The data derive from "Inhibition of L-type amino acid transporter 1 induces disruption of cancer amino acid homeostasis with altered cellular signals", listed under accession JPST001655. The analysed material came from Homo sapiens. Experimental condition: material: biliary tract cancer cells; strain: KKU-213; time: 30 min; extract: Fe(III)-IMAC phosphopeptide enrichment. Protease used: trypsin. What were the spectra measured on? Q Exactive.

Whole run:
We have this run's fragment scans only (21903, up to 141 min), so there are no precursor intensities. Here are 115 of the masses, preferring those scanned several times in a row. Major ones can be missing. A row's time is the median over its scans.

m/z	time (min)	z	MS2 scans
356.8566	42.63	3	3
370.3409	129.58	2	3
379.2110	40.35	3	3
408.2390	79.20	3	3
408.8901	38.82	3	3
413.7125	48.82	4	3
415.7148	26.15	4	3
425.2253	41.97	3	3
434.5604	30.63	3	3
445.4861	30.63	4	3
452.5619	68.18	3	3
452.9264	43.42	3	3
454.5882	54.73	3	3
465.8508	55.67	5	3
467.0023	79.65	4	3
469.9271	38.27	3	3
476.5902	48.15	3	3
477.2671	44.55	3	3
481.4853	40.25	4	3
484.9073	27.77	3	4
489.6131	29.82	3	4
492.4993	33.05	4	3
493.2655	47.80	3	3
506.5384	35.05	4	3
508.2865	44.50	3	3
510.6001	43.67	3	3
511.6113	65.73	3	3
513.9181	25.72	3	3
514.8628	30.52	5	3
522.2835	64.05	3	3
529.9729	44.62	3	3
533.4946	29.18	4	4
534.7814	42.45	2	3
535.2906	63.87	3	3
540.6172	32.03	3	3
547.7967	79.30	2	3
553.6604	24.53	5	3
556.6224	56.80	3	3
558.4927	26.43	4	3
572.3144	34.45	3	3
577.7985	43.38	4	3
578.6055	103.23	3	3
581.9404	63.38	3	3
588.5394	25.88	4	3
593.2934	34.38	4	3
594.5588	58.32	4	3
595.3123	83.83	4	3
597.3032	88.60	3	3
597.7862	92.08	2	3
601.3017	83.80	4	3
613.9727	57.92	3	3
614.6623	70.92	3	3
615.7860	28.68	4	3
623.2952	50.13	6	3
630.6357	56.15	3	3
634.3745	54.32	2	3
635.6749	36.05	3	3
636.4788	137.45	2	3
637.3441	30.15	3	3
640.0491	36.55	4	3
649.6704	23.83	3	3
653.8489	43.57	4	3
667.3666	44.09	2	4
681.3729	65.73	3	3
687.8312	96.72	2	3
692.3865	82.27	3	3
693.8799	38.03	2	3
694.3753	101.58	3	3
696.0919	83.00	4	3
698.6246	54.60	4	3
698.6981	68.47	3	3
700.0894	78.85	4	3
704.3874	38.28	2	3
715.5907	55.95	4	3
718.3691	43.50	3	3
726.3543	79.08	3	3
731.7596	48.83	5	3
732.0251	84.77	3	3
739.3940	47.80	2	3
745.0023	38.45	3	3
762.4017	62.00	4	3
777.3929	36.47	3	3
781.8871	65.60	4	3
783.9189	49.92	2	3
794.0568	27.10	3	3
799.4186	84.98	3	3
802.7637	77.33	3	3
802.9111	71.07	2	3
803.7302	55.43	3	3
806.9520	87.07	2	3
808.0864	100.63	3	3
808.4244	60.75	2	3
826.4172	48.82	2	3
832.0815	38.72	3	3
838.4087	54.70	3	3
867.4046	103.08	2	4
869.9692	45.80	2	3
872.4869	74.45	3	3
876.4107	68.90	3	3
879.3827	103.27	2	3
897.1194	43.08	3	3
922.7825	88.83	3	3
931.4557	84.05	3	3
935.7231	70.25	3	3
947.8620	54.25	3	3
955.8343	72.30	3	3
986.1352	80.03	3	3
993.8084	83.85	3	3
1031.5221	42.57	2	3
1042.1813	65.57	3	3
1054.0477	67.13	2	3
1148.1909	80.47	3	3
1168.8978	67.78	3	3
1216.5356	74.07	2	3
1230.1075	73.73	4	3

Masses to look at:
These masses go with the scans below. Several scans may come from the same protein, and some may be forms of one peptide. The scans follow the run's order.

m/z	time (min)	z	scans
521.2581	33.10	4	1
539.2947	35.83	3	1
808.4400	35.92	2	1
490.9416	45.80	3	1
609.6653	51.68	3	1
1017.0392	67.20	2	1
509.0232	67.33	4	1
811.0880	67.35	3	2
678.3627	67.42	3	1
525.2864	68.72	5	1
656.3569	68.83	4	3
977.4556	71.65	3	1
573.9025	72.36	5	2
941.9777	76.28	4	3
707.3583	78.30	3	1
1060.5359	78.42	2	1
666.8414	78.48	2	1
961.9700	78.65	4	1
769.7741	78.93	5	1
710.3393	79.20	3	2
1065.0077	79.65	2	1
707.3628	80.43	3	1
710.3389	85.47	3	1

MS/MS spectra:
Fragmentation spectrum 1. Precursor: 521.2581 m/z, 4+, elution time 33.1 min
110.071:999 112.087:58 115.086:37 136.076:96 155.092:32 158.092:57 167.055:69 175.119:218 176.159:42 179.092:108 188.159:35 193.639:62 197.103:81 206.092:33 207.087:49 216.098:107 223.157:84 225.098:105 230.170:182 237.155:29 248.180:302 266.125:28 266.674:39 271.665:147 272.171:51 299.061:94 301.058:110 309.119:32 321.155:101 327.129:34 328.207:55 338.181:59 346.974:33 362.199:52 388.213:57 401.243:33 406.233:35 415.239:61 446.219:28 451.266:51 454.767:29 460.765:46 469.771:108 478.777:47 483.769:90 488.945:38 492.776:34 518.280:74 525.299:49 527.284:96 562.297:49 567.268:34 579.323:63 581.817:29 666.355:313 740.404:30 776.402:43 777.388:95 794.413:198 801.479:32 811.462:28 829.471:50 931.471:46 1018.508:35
Call: [TMT6plex]-RSS[Phospho]LSSHSHQSQIYR
Estimated probability: 0.80
Lower-ranked matches: [TMT6plex]-RS[Phospho]SLSSHSHQSQIYR, probability 0.15
Fragment assignments, taking the likeliest candidate: 175.119 y1 | 338.181 y2 | 451.266 y3 | 579.323 y4 | 666.355 y5 | 794.413 y6 | 931.471 y7 | 1018.508 y8 | 193.639 b1²⁺ | 237.155 b2²⁺ | 158.092 y1-NH3 | 321.155 y2-NH3 | 562.297 y4-NH3 | 776.402 y6-H2O | 777.388 y6-NH3 | 271.665 b3-H3PO4²⁺ | 328.207 b4-H3PO4²⁺ | 829.471 b6-H3PO4 | 415.239 b6-H3PO4²⁺ | 483.769 b7-H3PO4²⁺ | 527.284 b8-H3PO4²⁺ | 567.268 b8-H2O²⁺ | 197.103 internal SH-CO | 207.087 internal SH-H2O | 216.098 internal QS | 225.098 internal SH | 266.125 internal HQ | 110.071 Imm-H | 112.087 Imm-R-NH3 | 136.076 Imm-Y | 230.170 whole tag

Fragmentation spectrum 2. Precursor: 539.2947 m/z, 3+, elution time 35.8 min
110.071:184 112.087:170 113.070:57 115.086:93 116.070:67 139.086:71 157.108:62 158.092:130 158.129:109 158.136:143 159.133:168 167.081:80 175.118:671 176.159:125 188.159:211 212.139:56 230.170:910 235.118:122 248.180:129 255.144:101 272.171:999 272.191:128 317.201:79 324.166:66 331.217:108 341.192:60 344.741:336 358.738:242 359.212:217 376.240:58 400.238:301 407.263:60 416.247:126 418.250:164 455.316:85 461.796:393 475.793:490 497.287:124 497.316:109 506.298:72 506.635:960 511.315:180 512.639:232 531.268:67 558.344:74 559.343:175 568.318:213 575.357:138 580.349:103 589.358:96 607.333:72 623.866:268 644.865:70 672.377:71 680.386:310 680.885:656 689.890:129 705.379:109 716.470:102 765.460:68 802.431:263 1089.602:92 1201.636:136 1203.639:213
Call: [TMT6plex]-EK[TMT6plex]PHAGVS[Phospho]PR
Estimated probability: 0.99
Fragment assignments: 175.118 y1 | 272.171 y2 | 359.212 b1 | 716.470 b2 | 358.738 b2²⁺ | 407.263 b3²⁺ | 475.793 b4²⁺ | 511.315 b5²⁺ | 589.358 b7²⁺ | 157.108 y1-H2O | 158.092 y1-NH3 | 255.144 y2-NH3 | 341.192 y3-H3PO4 | 497.287 y5-H3PO4 | 568.318 y6-H3PO4 | 705.379 y7-H3PO4 | 802.431 y8-H3PO4 | 580.349 b7-H2O²⁺ | 623.866 b8-H3PO4²⁺ | 331.217 a1 | 506.635 prec-H3PO4³⁺ | 235.118 internal PH | 455.316 internal K[TMT6plex]P | 110.071 Imm-H | 112.087 Imm-R-NH3 | 230.170 whole tag

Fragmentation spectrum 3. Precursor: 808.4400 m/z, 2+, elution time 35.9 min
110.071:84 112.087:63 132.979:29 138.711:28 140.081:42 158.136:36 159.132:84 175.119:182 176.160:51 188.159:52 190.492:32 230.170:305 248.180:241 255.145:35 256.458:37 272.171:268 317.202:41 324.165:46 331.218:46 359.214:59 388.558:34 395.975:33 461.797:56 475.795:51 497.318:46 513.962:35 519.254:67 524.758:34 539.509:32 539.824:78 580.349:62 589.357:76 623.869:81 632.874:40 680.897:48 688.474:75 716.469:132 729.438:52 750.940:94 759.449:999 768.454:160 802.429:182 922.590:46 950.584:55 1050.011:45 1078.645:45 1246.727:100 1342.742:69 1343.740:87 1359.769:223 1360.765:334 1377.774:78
The same neutral mass as scan 2, in a different charge state and at about the same time. Shared peaks include scan 2's b1, b2, b7²⁺, y1 and y2.
Call: [TMT6plex]-EK[TMT6plex]PHAGVS[Phospho]PR
Estimated probability: 0.99
Fragment assignments: 175.119 y1 | 272.171 y2 | 359.214 b1 | 716.469 b2 | 950.584 b4 | 1078.645 b6 | 539.824 b6²⁺ | 589.357 b7²⁺ | 255.145 y2-NH3 | 802.429 y8-H3PO4 | 580.349 b7-H2O²⁺ | 1246.727 b8-H3PO4 | 623.869 b8-H3PO4²⁺ | 331.218 a1 | 688.474 a2 | 922.590 a4 | 759.449 prec-H3PO4²⁺ | 110.071 Imm-H | 112.087 Imm-R-NH3 | 230.170 whole tag

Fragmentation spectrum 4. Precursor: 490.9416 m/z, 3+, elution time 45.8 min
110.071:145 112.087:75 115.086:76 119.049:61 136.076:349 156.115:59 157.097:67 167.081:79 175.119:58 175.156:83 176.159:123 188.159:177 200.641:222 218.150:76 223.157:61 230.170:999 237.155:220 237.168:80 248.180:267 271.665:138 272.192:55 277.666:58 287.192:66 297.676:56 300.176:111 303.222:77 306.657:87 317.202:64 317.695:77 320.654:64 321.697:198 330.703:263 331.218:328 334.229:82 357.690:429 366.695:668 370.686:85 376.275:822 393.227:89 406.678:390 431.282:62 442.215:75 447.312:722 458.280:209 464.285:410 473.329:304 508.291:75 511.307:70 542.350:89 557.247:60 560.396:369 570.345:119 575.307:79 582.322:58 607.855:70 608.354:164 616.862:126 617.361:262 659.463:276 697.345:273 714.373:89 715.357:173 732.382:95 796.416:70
Call: [TMT6plex]-SRS[Phospho]GDVLAK[TMT6plex]
Estimated probability: 0.98
Fragment assignments: 376.275 y1 | 447.312 y2 | 560.396 y3 | 659.463 y4 | 317.202 b1 | 237.155 b2²⁺ | 320.654 b3²⁺ | 406.678 b5²⁺ | 272.192 y3-NH3²⁺ | 271.665 b3-H3PO4²⁺ | 300.176 b4-H3PO4²⁺ | 714.373 b5-H3PO4 | 357.690 b5-H3PO4²⁺ | 458.280 prec-H3PO4³⁺ | 112.087 Imm-R-NH3 | 230.170 whole tag

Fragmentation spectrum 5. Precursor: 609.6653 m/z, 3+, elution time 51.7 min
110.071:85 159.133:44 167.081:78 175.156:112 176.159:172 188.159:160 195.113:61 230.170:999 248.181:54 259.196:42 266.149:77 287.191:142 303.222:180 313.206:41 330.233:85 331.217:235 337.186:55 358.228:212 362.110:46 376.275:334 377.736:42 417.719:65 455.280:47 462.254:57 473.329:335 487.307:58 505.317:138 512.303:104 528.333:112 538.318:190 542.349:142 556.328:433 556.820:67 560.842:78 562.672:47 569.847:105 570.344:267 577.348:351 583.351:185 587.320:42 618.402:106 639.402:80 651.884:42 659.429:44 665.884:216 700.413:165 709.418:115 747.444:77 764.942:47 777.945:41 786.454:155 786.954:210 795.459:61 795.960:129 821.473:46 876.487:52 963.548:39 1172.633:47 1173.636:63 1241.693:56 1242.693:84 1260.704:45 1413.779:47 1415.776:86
Call: [TMT6plex]-GAPTPPAATPPS[Phospho]PK[TMT6plex]
Estimated probability: 0.85
Lower-ranked matches: [TMT6plex]-GAPTPPAAT[Phospho]PPSPK[TMT6plex], probability 0.15
Fragment assignments, taking the likeliest candidate: 376.275 y1 | 473.329 y2 | 417.719 y5²⁺ | 287.191 b1 | 358.228 b2 | 455.280 b3 | 556.328 b4 | 821.473 b7 | 542.349 y3-H3PO4 | 639.402 y4-H3PO4 | 538.318 b4-H2O | 259.196 a1 | 330.233 a2 | 528.333 a4 | 266.149 internal PPA | 337.186 internal PPAA | 362.110 internal PPS[Phospho] | 230.170 whole tag

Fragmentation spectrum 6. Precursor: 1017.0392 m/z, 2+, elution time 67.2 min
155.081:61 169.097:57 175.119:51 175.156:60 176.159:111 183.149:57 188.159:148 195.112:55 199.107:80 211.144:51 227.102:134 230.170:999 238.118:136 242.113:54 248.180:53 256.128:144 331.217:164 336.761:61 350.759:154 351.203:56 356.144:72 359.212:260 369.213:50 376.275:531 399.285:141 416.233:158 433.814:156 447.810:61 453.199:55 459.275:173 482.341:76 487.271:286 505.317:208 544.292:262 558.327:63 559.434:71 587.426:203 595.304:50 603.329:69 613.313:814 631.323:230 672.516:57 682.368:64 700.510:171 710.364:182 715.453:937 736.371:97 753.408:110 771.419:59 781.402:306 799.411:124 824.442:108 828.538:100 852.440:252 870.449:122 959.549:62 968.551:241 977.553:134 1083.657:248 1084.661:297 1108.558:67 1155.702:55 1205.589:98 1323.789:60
Call: [TMT6plex]-EGAGSPAAPGT[Phospho]LPLEK[TMT6plex]
Estimated probability: 0.90
Lower-ranked matches: [TMT6plex]-EGAGS[Phospho]PAAPGTLPLEK[TMT6plex], probability 0.10
Fragment assignments, taking the likeliest candidate: 376.275 y1 | 505.317 y2 | 715.453 y4 | 828.538 y5 | 359.212 b1 | 416.233 b2 | 487.271 b3 | 544.292 b4 | 631.323 b5 | 799.411 b7 | 870.449 b8 | 613.313 b5-H2O | 710.364 b6-H2O | 781.402 b7-H2O | 852.440 b8-H2O | 331.217 a1 | 459.275 a3 | 603.329 a5 | 771.419 a7 | 155.081 internal PG | 169.097 internal PA | 183.149 internal LP-CO | 211.144 internal LP | 238.118 internal SPA-H2O | 242.113 internal GSP | 256.128 internal SPA | 230.170 whole tag

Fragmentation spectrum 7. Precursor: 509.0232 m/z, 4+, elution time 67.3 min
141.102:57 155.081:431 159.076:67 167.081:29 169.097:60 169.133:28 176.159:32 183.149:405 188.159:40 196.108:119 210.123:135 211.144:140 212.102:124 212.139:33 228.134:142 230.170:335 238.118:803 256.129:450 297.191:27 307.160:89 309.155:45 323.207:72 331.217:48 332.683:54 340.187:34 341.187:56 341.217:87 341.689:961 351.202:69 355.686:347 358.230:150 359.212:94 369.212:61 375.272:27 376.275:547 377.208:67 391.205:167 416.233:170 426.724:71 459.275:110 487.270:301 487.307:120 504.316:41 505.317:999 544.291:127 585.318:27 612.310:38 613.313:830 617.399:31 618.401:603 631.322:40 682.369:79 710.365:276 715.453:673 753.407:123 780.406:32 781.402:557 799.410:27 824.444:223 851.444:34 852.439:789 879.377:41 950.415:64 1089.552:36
The same neutral mass as scan 6, in a different charge state and at about the same time. A modification may sit on another residue here, which would move the fragments between the two sites. The peaks in common include that scan's b1, b2, b3, b4, y1, y2 and y4.
Call: [TMT6plex]-EGAGS[Phospho]PAAPGTLPLEK[TMT6plex]
Estimated probability: 0.99
Fragment assignments: 376.275 y1 | 505.317 y2 | 618.401 y3 | 715.453 y4 | 358.230 y4²⁺ | 359.212 b1 | 416.233 b2 | 487.270 b3 | 544.291 b4 | 879.377 b7 | 950.415 b8 | 487.307 y2-H2O | 613.313 b5-H3PO4 | 710.365 b6-H3PO4 | 781.402 b7-H3PO4 | 852.439 b8-H3PO4 | 331.217 a1 | 459.275 a3 | 141.102 internal PA-CO | 155.081 internal PG | 159.076 internal GT | 169.097 internal PA | 183.149 internal LP-CO | 211.144 internal LP | 238.118 internal PGT-H2O | 256.129 internal PGT | 340.187 internal PLE | 369.212 internal PGTL | 230.170 whole tag

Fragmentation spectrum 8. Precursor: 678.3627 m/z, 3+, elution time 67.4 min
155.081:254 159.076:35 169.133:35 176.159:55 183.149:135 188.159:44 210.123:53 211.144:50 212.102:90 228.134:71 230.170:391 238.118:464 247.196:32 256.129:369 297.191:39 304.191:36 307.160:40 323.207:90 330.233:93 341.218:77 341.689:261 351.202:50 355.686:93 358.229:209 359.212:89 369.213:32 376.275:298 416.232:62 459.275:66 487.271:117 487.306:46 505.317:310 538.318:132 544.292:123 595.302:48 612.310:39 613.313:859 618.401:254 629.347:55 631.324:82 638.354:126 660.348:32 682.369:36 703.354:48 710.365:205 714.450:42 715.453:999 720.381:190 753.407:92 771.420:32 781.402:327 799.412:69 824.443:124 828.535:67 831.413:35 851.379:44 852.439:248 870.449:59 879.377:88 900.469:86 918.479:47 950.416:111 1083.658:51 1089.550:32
The same neutral mass as scan 6, at another charge and at about the same time. A modification may sit on another residue here, which would move the fragments between the two sites. The peaks in common include that scan's b1, b2, b3, b4, y1, y2, y4 and y5.
Call: [TMT6plex]-EGAGS[Phospho]PAAPGTLPLEK[TMT6plex]
Estimated probability: 0.99
Fragment assignments: 376.275 y1 | 505.317 y2 | 618.401 y3 | 715.453 y4 | 358.229 y4²⁺ | 828.535 y5 | 1083.658 y8 | 359.212 b1 | 416.232 b2 | 487.271 b3 | 544.292 b4 | 879.377 b7 | 950.416 b8 | 487.306 y2-H2O | 613.313 b5-H3PO4 | 710.365 b6-H3PO4 | 781.402 b7-H3PO4 | 852.439 b8-H3PO4 | 459.275 a3 | 851.379 a7 | 155.081 internal PG | 159.076 internal GT | 183.149 internal LP-CO | 211.144 internal LP | 238.118 internal PGT-H2O | 256.129 internal PGT | 369.213 internal PGTL | 230.170 whole tag

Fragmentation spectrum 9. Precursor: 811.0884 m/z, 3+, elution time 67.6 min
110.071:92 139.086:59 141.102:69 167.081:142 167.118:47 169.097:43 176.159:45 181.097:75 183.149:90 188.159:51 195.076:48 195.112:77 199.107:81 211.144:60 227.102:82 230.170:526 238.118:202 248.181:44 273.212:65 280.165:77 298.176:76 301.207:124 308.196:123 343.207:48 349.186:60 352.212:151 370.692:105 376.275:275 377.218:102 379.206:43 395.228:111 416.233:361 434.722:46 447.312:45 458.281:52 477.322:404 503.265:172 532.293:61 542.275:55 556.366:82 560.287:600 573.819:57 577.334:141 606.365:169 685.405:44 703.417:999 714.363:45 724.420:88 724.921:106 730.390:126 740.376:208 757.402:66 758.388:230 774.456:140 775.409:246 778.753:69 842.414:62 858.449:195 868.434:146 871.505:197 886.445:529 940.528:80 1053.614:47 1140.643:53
Call: [TMT6plex]-ADSGPTQPPLSLS[Phospho]PAPETK[TMT6plex]
Estimated probability: 0.95
Fragment assignments: 376.275 y1 | 477.322 y2 | 606.365 y3 | 703.417 y4 | 352.212 y4²⁺ | 774.456 y5 | 871.505 y6 | 301.207 b1 | 416.233 b2 | 503.265 b3 | 560.287 b4 | 758.388 b6 | 886.445 b7 | 685.405 y4-H2O | 343.207 y4-H2O²⁺ | 940.528 y7-H3PO4 | 1053.614 y8-H3PO4 | 1140.643 y9-H3PO4 | 724.420 y12-H3PO4²⁺ | 542.275 b4-H2O | 740.376 b6-H2O | 868.434 b7-H2O | 273.212 a1 | 532.293 a4 | 730.390 a6 | 858.449 a7 | 141.102 internal PA-CO | 167.118 internal PP-CO | 169.097 internal PA | 181.097 internal PT-H2O | 183.149 internal PL-CO | 195.112 internal PP | 199.107 internal PT | 211.144 internal PL | 227.102 internal PE | 280.165 internal PLS-H2O | 298.176 internal PLS | 308.196 internal PPL | 395.228 internal PPLS | 230.170 whole tag | 724.921 y12-H3PO4²⁺ 13C

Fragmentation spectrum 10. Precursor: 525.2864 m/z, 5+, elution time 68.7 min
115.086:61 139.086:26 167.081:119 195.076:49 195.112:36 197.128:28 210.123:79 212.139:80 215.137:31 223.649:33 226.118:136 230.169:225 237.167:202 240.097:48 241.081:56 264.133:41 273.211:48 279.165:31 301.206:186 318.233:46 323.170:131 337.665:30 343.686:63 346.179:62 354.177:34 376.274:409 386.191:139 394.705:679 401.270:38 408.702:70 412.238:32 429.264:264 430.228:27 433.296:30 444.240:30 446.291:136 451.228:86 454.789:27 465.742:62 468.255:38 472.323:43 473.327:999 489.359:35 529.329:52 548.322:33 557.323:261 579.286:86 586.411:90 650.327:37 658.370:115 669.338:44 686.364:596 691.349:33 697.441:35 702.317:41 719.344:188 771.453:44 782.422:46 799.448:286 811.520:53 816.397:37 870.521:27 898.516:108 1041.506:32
Call: [TMT6plex]-AQQELVPPQQQAS[Phospho]PPQLPK[TMT6plex]
Estimated probability: 0.99
Fragment assignments: 376.274 y1 | 473.327 y2 | 237.167 y2²⁺ | 586.411 y3 | 811.520 y5 | 454.789 y6²⁺ | 301.206 b1 | 429.264 b2 | 557.323 b3 | 686.364 b4 | 799.448 b5 | 898.516 b6 | 697.441 y4-NH3 | 412.238 b2-NH3 | 669.338 b4-NH3 | 782.422 b5-NH3 | 273.211 a1 | 401.270 a2 | 529.329 a3 | 658.370 a4 | 771.453 a5 | 870.521 a6 | 195.112 internal PP | 197.128 internal VP | 226.118 internal PQ | 323.170 internal PPQ | 354.177 internal PQQ | 451.228 internal PPQQ | 579.286 internal PPQQQ | 650.327 internal PPQQQA | 230.169 whole tag

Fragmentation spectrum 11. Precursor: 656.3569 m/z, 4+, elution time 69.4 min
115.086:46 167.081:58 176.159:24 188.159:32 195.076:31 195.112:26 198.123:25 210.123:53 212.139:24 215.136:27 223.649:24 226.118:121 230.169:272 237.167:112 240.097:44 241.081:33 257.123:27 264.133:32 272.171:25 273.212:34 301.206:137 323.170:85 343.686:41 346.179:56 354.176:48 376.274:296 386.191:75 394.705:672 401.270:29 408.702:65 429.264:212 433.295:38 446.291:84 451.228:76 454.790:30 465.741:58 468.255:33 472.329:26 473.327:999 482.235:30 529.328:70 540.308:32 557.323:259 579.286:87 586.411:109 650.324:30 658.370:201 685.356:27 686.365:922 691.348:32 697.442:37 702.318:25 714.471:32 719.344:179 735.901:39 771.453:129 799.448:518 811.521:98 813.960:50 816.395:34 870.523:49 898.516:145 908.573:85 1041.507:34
Same neutral mass as scan 10, at another charge. Recurring here: scan 10's b5, b6, y1, y2, y2²⁺, y3, y5 and y6²⁺.
Call: [TMT6plex]-AQQELVPPQQQAS[Phospho]PPQLPK[TMT6plex]
Estimated probability: 0.99
Fragment assignments: 376.274 y1 | 473.327 y2 | 237.167 y2²⁺ | 586.411 y3 | 714.471 y4 | 811.521 y5 | 908.573 y6 | 454.790 y6²⁺ | 301.206 b1 | 429.264 b2 | 557.323 b3 | 686.365 b4 | 799.448 b5 | 898.516 b6 | 697.442 y4-NH3 | 813.960 y13-H3PO4²⁺ | 273.212 a1 | 401.270 a2 | 529.328 a3 | 658.370 a4 | 771.453 a5 | 870.523 a6 | 195.112 internal PP | 198.123 internal PQ-CO | 226.118 internal PQ | 257.123 internal QQ | 323.170 internal PPQ | 354.176 internal PQQ | 451.228 internal PPQQ | 482.235 internal PQQQ | 579.286 internal PPQQQ | 650.324 internal PPQQQA | 230.169 whole tag

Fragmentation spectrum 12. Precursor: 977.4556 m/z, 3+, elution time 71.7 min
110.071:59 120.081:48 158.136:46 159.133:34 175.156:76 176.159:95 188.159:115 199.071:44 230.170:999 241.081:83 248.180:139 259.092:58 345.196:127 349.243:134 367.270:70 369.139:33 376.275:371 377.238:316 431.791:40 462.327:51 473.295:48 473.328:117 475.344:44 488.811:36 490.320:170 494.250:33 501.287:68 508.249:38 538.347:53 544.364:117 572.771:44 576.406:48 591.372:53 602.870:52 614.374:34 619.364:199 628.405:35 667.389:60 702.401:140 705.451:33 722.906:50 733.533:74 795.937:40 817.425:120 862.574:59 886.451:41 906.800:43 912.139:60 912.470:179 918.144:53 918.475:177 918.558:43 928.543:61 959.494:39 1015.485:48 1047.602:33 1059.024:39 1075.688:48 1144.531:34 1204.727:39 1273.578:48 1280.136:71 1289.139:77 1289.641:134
Call: [TMT6plex]-FLET[Phospho]DS[Phospho]EEEQEEVNEK[TMT6plex]K[TMT6plex]
Estimated probability: 0.99
Fragment assignments: 376.275 y1 | 733.533 y2 | 367.270 y2²⁺ | 862.574 y3 | 431.791 y3²⁺ | 488.811 y4²⁺ | 1075.688 y5 | 538.347 y5²⁺ | 1204.727 y6 | 602.870 y6²⁺ | 667.389 y7²⁺ | 795.937 y9²⁺ | 377.238 b1 | 490.320 b2 | 619.364 b3 | 722.906 y8-NH3²⁺ | 959.494 y12-H3PO4²⁺ | 702.401 b4-H3PO4 | 817.425 b5-H3PO4 | 349.243 a1 | 462.327 a2 | 591.372 a3 | 120.081 Imm-F | 230.170 whole tag

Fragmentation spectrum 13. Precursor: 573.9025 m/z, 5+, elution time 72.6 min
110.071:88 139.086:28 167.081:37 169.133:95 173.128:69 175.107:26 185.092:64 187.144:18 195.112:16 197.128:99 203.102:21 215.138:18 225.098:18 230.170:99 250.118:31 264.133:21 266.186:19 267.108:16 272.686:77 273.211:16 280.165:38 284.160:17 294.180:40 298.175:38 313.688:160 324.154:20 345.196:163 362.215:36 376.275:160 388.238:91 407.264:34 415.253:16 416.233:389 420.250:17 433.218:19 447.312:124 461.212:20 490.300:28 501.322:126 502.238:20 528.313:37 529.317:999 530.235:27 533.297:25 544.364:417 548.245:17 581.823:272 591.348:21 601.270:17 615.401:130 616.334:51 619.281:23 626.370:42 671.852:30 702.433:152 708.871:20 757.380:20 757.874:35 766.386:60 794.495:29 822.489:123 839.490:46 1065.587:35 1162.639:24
Call: unidentified

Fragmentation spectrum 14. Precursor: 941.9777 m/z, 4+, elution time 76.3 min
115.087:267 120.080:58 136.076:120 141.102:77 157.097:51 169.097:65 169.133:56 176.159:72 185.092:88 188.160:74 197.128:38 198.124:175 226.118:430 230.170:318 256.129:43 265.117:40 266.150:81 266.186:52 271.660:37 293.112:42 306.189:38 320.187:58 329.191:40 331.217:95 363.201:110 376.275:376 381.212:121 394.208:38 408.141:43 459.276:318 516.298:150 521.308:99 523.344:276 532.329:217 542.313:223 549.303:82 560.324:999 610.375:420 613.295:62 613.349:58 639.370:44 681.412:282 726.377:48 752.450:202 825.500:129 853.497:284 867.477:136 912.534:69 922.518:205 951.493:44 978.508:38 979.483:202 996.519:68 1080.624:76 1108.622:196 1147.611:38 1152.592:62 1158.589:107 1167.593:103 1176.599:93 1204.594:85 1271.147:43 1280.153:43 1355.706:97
Call: [TMT6plex]-TQTPPVSPAPQPTEERLPSS[Phospho]PVYEDAASFK[TMT6plex]
Estimated probability: 0.60
Lower-ranked matches: [TMT6plex]-TQTPPVSPAPQPTEERLPS[Phospho]SPVYEDAASFK[TMT6plex], probability 0.15; [TMT6plex]-TQTPPVSPAPQPT[Phospho]EERLPSSPVYEDAASFK[TMT6plex], probability 0.10; another sequence or form, probability 0.15
Fragment assignments, taking the likeliest candidate: 376.275 y1 | 523.344 y2 | 610.375 y3 | 681.412 y4 | 752.450 y5 | 867.477 y6 | 996.519 y7 | 1355.706 y10 | 331.217 b1 | 459.276 b2 | 560.324 b3 | 853.497 b6 | 1108.622 b9 | 978.508 y7-H2O | 1167.593 y19-H3PO4²⁺ | 1280.153 y21-H3PO4²⁺ | 542.313 b3-H2O | 639.370 b4-H2O | 922.518 b7-H2O | 532.329 a3 | 825.500 a6 | 1080.624 a9 | 141.102 internal PA-CO | 157.097 internal SP-CO | 169.097 internal PA | 169.133 internal PV-CO | 185.092 internal SP | 197.128 internal PV | 198.124 internal PQ-CO | 226.118 internal PQ | 256.129 internal SPA | 265.117 internal YE-CO | 266.150 internal PAP | 293.112 internal YE | 381.212 internal PPVS | 394.208 internal PAPQ | 408.141 internal YED | 549.303 internal PPVSPA | 613.295 internal PTEER | 726.377 internal PTEERL | 120.080 Imm-F | 136.076 Imm-Y | 230.170 whole tag

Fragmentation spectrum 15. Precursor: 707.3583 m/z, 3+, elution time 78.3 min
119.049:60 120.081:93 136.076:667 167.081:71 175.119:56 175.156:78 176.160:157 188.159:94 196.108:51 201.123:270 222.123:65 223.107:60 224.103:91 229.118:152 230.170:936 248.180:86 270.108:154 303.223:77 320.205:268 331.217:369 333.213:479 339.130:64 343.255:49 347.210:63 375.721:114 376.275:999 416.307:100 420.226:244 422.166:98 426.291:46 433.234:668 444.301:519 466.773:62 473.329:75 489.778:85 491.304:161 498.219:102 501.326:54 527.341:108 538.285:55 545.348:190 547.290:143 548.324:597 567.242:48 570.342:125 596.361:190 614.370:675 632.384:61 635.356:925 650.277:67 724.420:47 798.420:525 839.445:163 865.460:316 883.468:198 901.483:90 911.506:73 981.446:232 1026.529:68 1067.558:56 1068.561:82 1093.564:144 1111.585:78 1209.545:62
Call: [TMT6plex]-TLTS[Phospho]PGDLDIYSGDK[TMT6plex]
Estimated probability: 0.99
Fragment assignments: 376.275 y1 | 491.304 y2 | 548.324 y3 | 635.356 y4 | 798.420 y5 | 911.506 y6 | 1026.529 y7 | 331.217 b1 | 444.301 b2 | 545.348 b3 | 981.446 b7 | 426.291 b2-H2O | 527.341 b3-H2O | 614.370 b4-H3PO4 | 883.468 b7-H3PO4 | 1111.585 b9-H3PO4 | 303.223 a1 | 416.307 a2 | 201.123 internal DL-CO | 229.118 internal DL | 270.108 internal PGD | 498.219 internal PGDLD | 136.076 Imm-Y | 230.170 whole tag

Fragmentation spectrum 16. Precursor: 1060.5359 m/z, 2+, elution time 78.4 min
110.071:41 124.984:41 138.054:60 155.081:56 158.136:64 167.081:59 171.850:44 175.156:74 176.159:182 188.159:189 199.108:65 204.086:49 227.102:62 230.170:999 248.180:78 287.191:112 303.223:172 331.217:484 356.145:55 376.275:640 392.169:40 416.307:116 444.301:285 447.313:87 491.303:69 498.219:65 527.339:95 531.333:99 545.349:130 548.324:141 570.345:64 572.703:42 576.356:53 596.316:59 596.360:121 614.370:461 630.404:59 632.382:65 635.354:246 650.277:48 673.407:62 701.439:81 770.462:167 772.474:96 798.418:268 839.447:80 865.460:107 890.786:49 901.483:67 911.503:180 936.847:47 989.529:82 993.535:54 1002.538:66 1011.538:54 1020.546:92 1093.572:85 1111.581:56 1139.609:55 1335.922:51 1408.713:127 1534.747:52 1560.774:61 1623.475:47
The same neutral mass as scan 15, at another charge and at about the same time. Recurring here: scan 15's b2, b3, y1, y2, y3, y4, y5 and y6.
Call: [TMT6plex]-TLTS[Phospho]PGDLDIYSGDK[TMT6plex]
Estimated probability: 0.99
Fragment assignments: 376.275 y1 | 491.303 y2 | 548.324 y3 | 635.354 y4 | 798.418 y5 | 911.503 y6 | 1139.609 y8 | 1408.713 y11 | 331.217 b1 | 444.301 b2 | 545.349 b3 | 527.339 b3-H2O | 614.370 b4-H3PO4 | 1111.581 b9-H3PO4 | 303.223 a1 | 416.307 a2 | 1011.538 prec-H3PO4²⁺ | 155.081 internal PG | 498.219 internal PGDLD | 230.170 whole tag

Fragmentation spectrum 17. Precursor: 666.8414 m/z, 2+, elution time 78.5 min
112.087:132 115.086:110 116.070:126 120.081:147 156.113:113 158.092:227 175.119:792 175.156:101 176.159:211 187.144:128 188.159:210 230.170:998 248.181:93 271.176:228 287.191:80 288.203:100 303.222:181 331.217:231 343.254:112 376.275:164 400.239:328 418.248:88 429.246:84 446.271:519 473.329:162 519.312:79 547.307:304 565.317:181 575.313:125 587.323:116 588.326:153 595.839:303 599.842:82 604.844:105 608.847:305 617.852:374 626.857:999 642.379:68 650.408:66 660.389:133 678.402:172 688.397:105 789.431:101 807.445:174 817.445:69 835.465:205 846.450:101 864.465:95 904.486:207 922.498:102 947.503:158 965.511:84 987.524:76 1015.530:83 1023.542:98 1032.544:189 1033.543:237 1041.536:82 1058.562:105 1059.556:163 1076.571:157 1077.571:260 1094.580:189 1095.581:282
Call: [TMT6plex]-TS[Phospho]FLEGTLR
Estimated probability: 0.95
Fragment assignments: 175.119 y1 | 288.203 y2 | 446.271 y4 | 575.313 y5 | 688.397 y6 | 835.465 y7 | 331.217 b1 | 158.092 y1-NH3 | 271.176 y2-NH3 | 429.246 y4-NH3 | 904.486 y8-H3PO4 | 400.239 b2-H3PO4 | 547.307 b3-H3PO4 | 660.389 b4-H3PO4 | 789.431 b5-H3PO4 | 846.450 b6-H3PO4 | 947.503 b7-H3PO4 | 303.222 a1 | 617.852 prec-H3PO4²⁺ | 112.087 Imm-R-NH3 | 120.081 Imm-F | 230.170 whole tag

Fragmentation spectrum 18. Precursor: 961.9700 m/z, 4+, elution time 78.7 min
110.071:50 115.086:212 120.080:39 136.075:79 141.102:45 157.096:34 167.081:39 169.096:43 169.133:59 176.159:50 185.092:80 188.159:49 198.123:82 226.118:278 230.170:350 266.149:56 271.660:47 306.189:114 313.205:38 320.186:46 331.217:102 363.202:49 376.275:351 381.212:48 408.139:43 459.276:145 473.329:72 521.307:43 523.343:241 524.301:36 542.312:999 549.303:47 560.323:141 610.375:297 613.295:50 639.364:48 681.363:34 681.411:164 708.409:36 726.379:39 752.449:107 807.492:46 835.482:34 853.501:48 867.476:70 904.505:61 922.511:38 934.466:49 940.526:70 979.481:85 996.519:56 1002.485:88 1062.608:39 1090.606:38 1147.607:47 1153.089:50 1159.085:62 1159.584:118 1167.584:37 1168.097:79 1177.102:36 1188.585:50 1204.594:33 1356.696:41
Call: [TMT6plex]-TQTPPVS[Phospho]PAPQPTEERLPSS[Phospho]PVYEDAASFK[TMT6plex]
Estimated probability: 0.55
Lower-ranked matches: [TMT6plex]-TQTPPVS[Phospho]PAPQPTEERLPS[Phospho]SPVYEDAASFK[TMT6plex], probability 0.15; [TMT6plex]-TQT[Phospho]PPVSPAPQPTEERLPSS[Phospho]PVYEDAASFK[TMT6plex], probability 0.10; [TMT6plex]-TQTPPVS[Phospho]PAPQPT[Phospho]EERLPSSPVYEDAASFK[TMT6plex], probability 0.10
Fragment assignments, taking the likeliest candidate: 376.275 y1 | 523.343 y2 | 610.375 y3 | 681.411 y4 | 752.449 y5 | 867.476 y6 | 996.519 y7 | 1159.584 y8 | 331.217 b1 | 459.276 b2 | 560.323 b3 | 853.501 b6 | 1188.585 b9 | 1167.584 y19-H3PO4²⁺ | 542.312 b3-H2O | 639.364 b4-H2O | 835.482 b6-H2O | 922.511 b7-H3PO4 | 1002.485 b7-H2O | 1090.606 b9-H3PO4 | 141.102 internal PA-CO | 157.096 internal PS-CO | 167.081 internal PS-H2O | 169.096 internal PA | 185.092 internal PS | 198.123 internal PQ-CO | 226.118 internal PQ | 266.149 internal PAP | 408.139 internal YED | 613.295 internal PTEER | 726.379 internal PTEERL | 120.080 Imm-F | 136.075 Imm-Y | 230.170 whole tag

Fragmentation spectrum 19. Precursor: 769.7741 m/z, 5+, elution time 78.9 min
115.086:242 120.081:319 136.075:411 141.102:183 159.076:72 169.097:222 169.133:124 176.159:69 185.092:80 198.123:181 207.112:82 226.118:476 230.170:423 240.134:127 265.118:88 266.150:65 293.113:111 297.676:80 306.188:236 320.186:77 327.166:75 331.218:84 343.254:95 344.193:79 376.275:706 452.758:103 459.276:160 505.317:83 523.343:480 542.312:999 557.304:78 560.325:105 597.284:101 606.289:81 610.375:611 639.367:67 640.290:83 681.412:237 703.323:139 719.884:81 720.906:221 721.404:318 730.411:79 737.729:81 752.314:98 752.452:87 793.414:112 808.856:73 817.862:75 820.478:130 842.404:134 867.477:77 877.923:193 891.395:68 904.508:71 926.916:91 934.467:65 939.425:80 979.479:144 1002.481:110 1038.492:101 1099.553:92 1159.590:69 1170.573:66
Call: [TMT6plex]-TQT[Phospho]PPVS[Phospho]PAPQPTEERLPSSPVYEDAASFK[TMT6plex]
Estimated probability: 0.85
Lower-ranked matches: another sequence or form, probability 0.15
Fragment assignments: 376.275 y1 | 523.343 y2 | 610.375 y3 | 681.412 y4 | 752.452 y5 | 867.477 y6 | 1159.590 y8 | 331.218 b1 | 459.276 b2 | 640.290 b3 | 542.312 b3-H3PO4 | 639.367 b4-H3PO4 | 1002.481 b7-H3PO4 | 1170.573 b9-H3PO4 | 141.102 internal PA-CO | 159.076 internal AS | 169.097 internal PA | 185.092 internal PS | 198.123 internal PQ-CO | 226.118 internal PQ | 265.118 internal YE-CO | 266.150 internal PAP | 293.113 internal YE | 327.166 internal QPT | 120.081 Imm-F | 136.075 Imm-Y | 230.170 whole tag

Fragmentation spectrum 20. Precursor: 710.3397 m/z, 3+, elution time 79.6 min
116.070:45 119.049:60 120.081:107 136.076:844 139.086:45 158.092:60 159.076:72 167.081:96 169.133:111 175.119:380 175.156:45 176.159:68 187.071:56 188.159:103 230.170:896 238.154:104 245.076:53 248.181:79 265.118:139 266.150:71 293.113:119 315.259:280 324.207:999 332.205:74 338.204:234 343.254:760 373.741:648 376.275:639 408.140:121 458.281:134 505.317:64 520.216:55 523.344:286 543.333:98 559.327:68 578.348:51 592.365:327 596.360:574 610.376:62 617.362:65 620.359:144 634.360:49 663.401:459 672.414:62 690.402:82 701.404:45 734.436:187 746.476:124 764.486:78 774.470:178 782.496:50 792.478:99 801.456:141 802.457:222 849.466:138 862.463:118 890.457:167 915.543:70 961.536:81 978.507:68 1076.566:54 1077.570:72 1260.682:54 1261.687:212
Call: [TMT6plex]-LPSS[Phospho]PVYEDAAS[Phospho]FK[TMT6plex]
Estimated probability: 0.85
Lower-ranked matches: [TMT6plex]-LPS[Phospho]SPVYEDAAS[Phospho]FK[TMT6plex], probability 0.10
Fragment assignments, taking the likeliest candidate: 376.275 y1 | 523.344 y2 | 343.254 b1 | 890.457 b6 | 592.365 y3-H3PO4 | 663.401 y4-H3PO4 | 332.205 y4-H3PO4²⁺ | 734.436 y5-H3PO4 | 849.466 y6-H3PO4 | 978.507 y7-H3PO4 | 596.360 b4-H3PO4 | 792.478 b6-H3PO4 | 315.259 a1 | 862.463 a6 | 159.076 internal DA-CO | 187.071 internal DA | 245.076 internal ED | 265.118 internal YE-CO | 293.113 internal YE | 408.140 internal YED | 120.081 Imm-F | 136.076 Imm-Y | 230.170 whole tag
Looks chimeric with: [TMT6plex]-IDTIEIITDR (2+, m/z 709.41): 175.119 y1 | 458.281 b2 | 559.327 b3 | 617.362 y5 | 672.414 b4 | 801.456 b5

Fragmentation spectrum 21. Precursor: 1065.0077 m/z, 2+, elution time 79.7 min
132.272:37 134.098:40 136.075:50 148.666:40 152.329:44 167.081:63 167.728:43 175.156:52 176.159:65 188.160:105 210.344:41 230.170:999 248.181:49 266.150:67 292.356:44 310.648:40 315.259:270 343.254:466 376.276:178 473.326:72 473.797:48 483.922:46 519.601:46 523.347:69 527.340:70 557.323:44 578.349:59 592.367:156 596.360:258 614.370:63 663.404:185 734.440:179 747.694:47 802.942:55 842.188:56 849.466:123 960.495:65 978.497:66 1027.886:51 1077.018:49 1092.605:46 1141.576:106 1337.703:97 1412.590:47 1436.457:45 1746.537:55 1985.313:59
The same neutral mass as scan 20, at another charge and at about the same time. The peaks in common include scan 20's b1, y1 and y2.
Call: [TMT6plex]-LPSS[Phospho]PVYEDAAS[Phospho]FK[TMT6plex]
Estimated probability: 0.98
Fragment assignments: 376.276 y1 | 523.347 y2 | 343.254 b1 | 527.340 b3 | 592.367 y3-H3PO4 | 663.404 y4-H3PO4 | 734.440 y5-H3PO4 | 849.466 y6-H3PO4 | 978.497 y7-H3PO4 | 1141.576 y8-H3PO4 | 1337.703 y10-H3PO4 | 596.360 b4-H3PO4 | 315.259 a1 | 136.075 Imm-Y | 230.170 whole tag

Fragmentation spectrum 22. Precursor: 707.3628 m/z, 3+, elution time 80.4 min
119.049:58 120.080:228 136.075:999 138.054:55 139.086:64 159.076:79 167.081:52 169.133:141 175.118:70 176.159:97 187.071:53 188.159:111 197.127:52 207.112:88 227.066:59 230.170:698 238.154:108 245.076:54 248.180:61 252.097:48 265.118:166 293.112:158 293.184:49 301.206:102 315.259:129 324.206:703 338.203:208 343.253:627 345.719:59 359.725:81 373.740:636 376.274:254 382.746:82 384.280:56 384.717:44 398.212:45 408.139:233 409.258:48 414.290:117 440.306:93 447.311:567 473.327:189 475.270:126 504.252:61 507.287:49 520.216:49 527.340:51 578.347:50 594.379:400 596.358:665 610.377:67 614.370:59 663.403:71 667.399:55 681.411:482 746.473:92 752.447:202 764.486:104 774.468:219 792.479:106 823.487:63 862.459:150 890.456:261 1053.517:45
Call: [TMT6plex]-LPSS[Phospho]PVYEDAASFK[TMT6plex]A
Estimated probability: 0.95
Fragment assignments: 447.311 y2 | 594.379 y3 | 681.411 y4 | 752.447 y5 | 823.487 y6 | 343.253 b1 | 440.306 b2 | 527.340 b3 | 890.456 b6 | 1053.517 b7 | 663.403 y4-H2O | 596.358 b4-H3PO4 | 792.479 b6-H3PO4 | 315.259 a1 | 862.459 a6 | 159.076 internal AS | 169.133 internal PV-CO | 187.071 internal DA | 197.127 internal PV | 227.066 internal ED-H2O | 245.076 internal ED | 265.118 internal YE-CO | 293.112 internal YE | 408.139 internal YED | 120.080 Imm-F | 136.075 Imm-Y | 230.170 whole tag

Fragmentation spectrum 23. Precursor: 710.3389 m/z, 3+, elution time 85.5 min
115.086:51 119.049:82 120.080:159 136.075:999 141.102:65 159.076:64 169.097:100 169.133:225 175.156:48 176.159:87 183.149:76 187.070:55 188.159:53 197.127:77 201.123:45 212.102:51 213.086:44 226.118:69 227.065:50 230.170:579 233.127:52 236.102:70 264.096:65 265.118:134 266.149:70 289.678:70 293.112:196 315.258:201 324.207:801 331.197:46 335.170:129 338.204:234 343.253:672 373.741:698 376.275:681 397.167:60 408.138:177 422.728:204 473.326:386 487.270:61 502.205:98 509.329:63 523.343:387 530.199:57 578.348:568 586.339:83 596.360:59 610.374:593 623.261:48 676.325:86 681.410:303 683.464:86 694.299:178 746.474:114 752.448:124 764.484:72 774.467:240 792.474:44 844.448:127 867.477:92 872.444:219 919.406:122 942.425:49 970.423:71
The same precursor as scan 20, but 6 min later. A modification may sit on another residue here, which would move the fragments between the two sites. Recurring here: that scan's b1, y1 and y2.
Call: [TMT6plex]-LPS[Phospho]S[Phospho]PVYEDAASFK[TMT6plex]
Estimated probability: 0.90
Lower-ranked matches: [TMT6plex]-LPSS[Phospho]PVY[Phospho]EDAASFK[TMT6plex], probability 0.05
Fragment assignments, taking the likeliest candidate: 376.275 y1 | 523.343 y2 | 610.374 y3 | 681.410 y4 | 752.448 y5 | 867.477 y6 | 343.253 b1 | 970.423 b6 | 509.329 b3-H3PO4 | 676.325 b4-H3PO4 | 872.444 b6-H3PO4 | 315.258 a1 | 942.425 a6 | 408.138 internal YED | 120.080 Imm-F | 136.075 Imm-Y | 230.170 whole tag

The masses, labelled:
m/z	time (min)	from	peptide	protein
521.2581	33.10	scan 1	[TMT6plex]-RSS[Phospho]LSSHSHQSQIYR (site uncertain)	SEC16A
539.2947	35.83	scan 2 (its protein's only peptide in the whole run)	[TMT6plex]-EK[TMT6plex]PHAGVS[Phospho]PR	RSBN1 (rests on one peptide)
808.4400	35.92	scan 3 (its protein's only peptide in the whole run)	[TMT6plex]-EK[TMT6plex]PHAGVS[Phospho]PR	RSBN1 (rests on one peptide)
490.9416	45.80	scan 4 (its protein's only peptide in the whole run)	[TMT6plex]-SRS[Phospho]GDVLAK[TMT6plex]	PRR5 (rests on one peptide)
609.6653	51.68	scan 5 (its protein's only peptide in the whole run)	[TMT6plex]-GAPTPPAATPPS[Phospho]PK[TMT6plex] (site uncertain)	NACA (rests on one peptide)
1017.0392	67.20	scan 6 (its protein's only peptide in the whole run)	[TMT6plex]-EGAGSPAAPGT[Phospho]LPLEK[TMT6plex] (site uncertain)	SOX15 (rests on one peptide)
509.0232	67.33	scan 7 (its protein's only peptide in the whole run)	[TMT6plex]-EGAGS[Phospho]PAAPGTLPLEK[TMT6plex]	SOX15 (rests on one peptide)
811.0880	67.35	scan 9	[TMT6plex]-ADSGPTQPPLSLS[Phospho]PAPETK[TMT6plex]	SEC16A
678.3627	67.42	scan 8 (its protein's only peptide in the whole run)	[TMT6plex]-EGAGS[Phospho]PAAPGTLPLEK[TMT6plex]	SOX15 (rests on one peptide)
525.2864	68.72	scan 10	[TMT6plex]-AQQELVPPQQQAS[Phospho]PPQLPK[TMT6plex]	SEC16A
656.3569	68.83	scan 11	[TMT6plex]-AQQELVPPQQQAS[Phospho]PPQLPK[TMT6plex]	SEC16A
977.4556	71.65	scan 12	[TMT6plex]-FLET[Phospho]DS[Phospho]EEEQEEVNEK[TMT6plex]K[TMT6plex]	NOL8
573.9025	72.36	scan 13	unlabelled	-
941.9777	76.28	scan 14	[TMT6plex]-TQTPPVSPAPQPTEERLPSS[Phospho]PVYEDAASFK[TMT6plex] (site uncertain)	CTTN
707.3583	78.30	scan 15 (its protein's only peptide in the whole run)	[TMT6plex]-TLTS[Phospho]PGDLDIYSGDK[TMT6plex]	CCDC138 (rests on one peptide)
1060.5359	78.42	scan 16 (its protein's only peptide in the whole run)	[TMT6plex]-TLTS[Phospho]PGDLDIYSGDK[TMT6plex]	CCDC138 (rests on one peptide)
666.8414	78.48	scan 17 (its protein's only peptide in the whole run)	[TMT6plex]-TS[Phospho]FLEGTLR	MYO10 (rests on one peptide)
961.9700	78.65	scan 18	[TMT6plex]-TQTPPVS[Phospho]PAPQPTEERLPSS[Phospho]PVYEDAASFK[TMT6plex] (site uncertain)	CTTN
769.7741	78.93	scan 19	[TMT6plex]-TQT[Phospho]PPVS[Phospho]PAPQPTEERLPSSPVYEDAASFK[TMT6plex]	CTTN
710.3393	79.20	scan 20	[TMT6plex]-LPSS[Phospho]PVYEDAAS[Phospho]FK[TMT6plex] (site uncertain)	CTTN
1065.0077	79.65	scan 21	[TMT6plex]-LPSS[Phospho]PVYEDAAS[Phospho]FK[TMT6plex]	CTTN
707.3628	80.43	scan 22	[TMT6plex]-LPSS[Phospho]PVYEDAASFK[TMT6plex]A	CTTN
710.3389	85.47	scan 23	[TMT6plex]-LPS[Phospho]S[Phospho]PVYEDAASFK[TMT6plex] (site uncertain)	CTTN

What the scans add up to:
- Scans 1, 9, 10 and 11: 3 peptides of Protein transport protein Sec16A (SEC16A, O15027). These scans cover residues 1057-1075, 1367-1381 and 2071-2089 of its 2357 residues.
- Scans 14, 18, 19, 20, 21, 22 and 23: 3 peptides of Src substrate cortactin (CTTN, Q14247). These scans cover residues 399-429 of its 550 residues.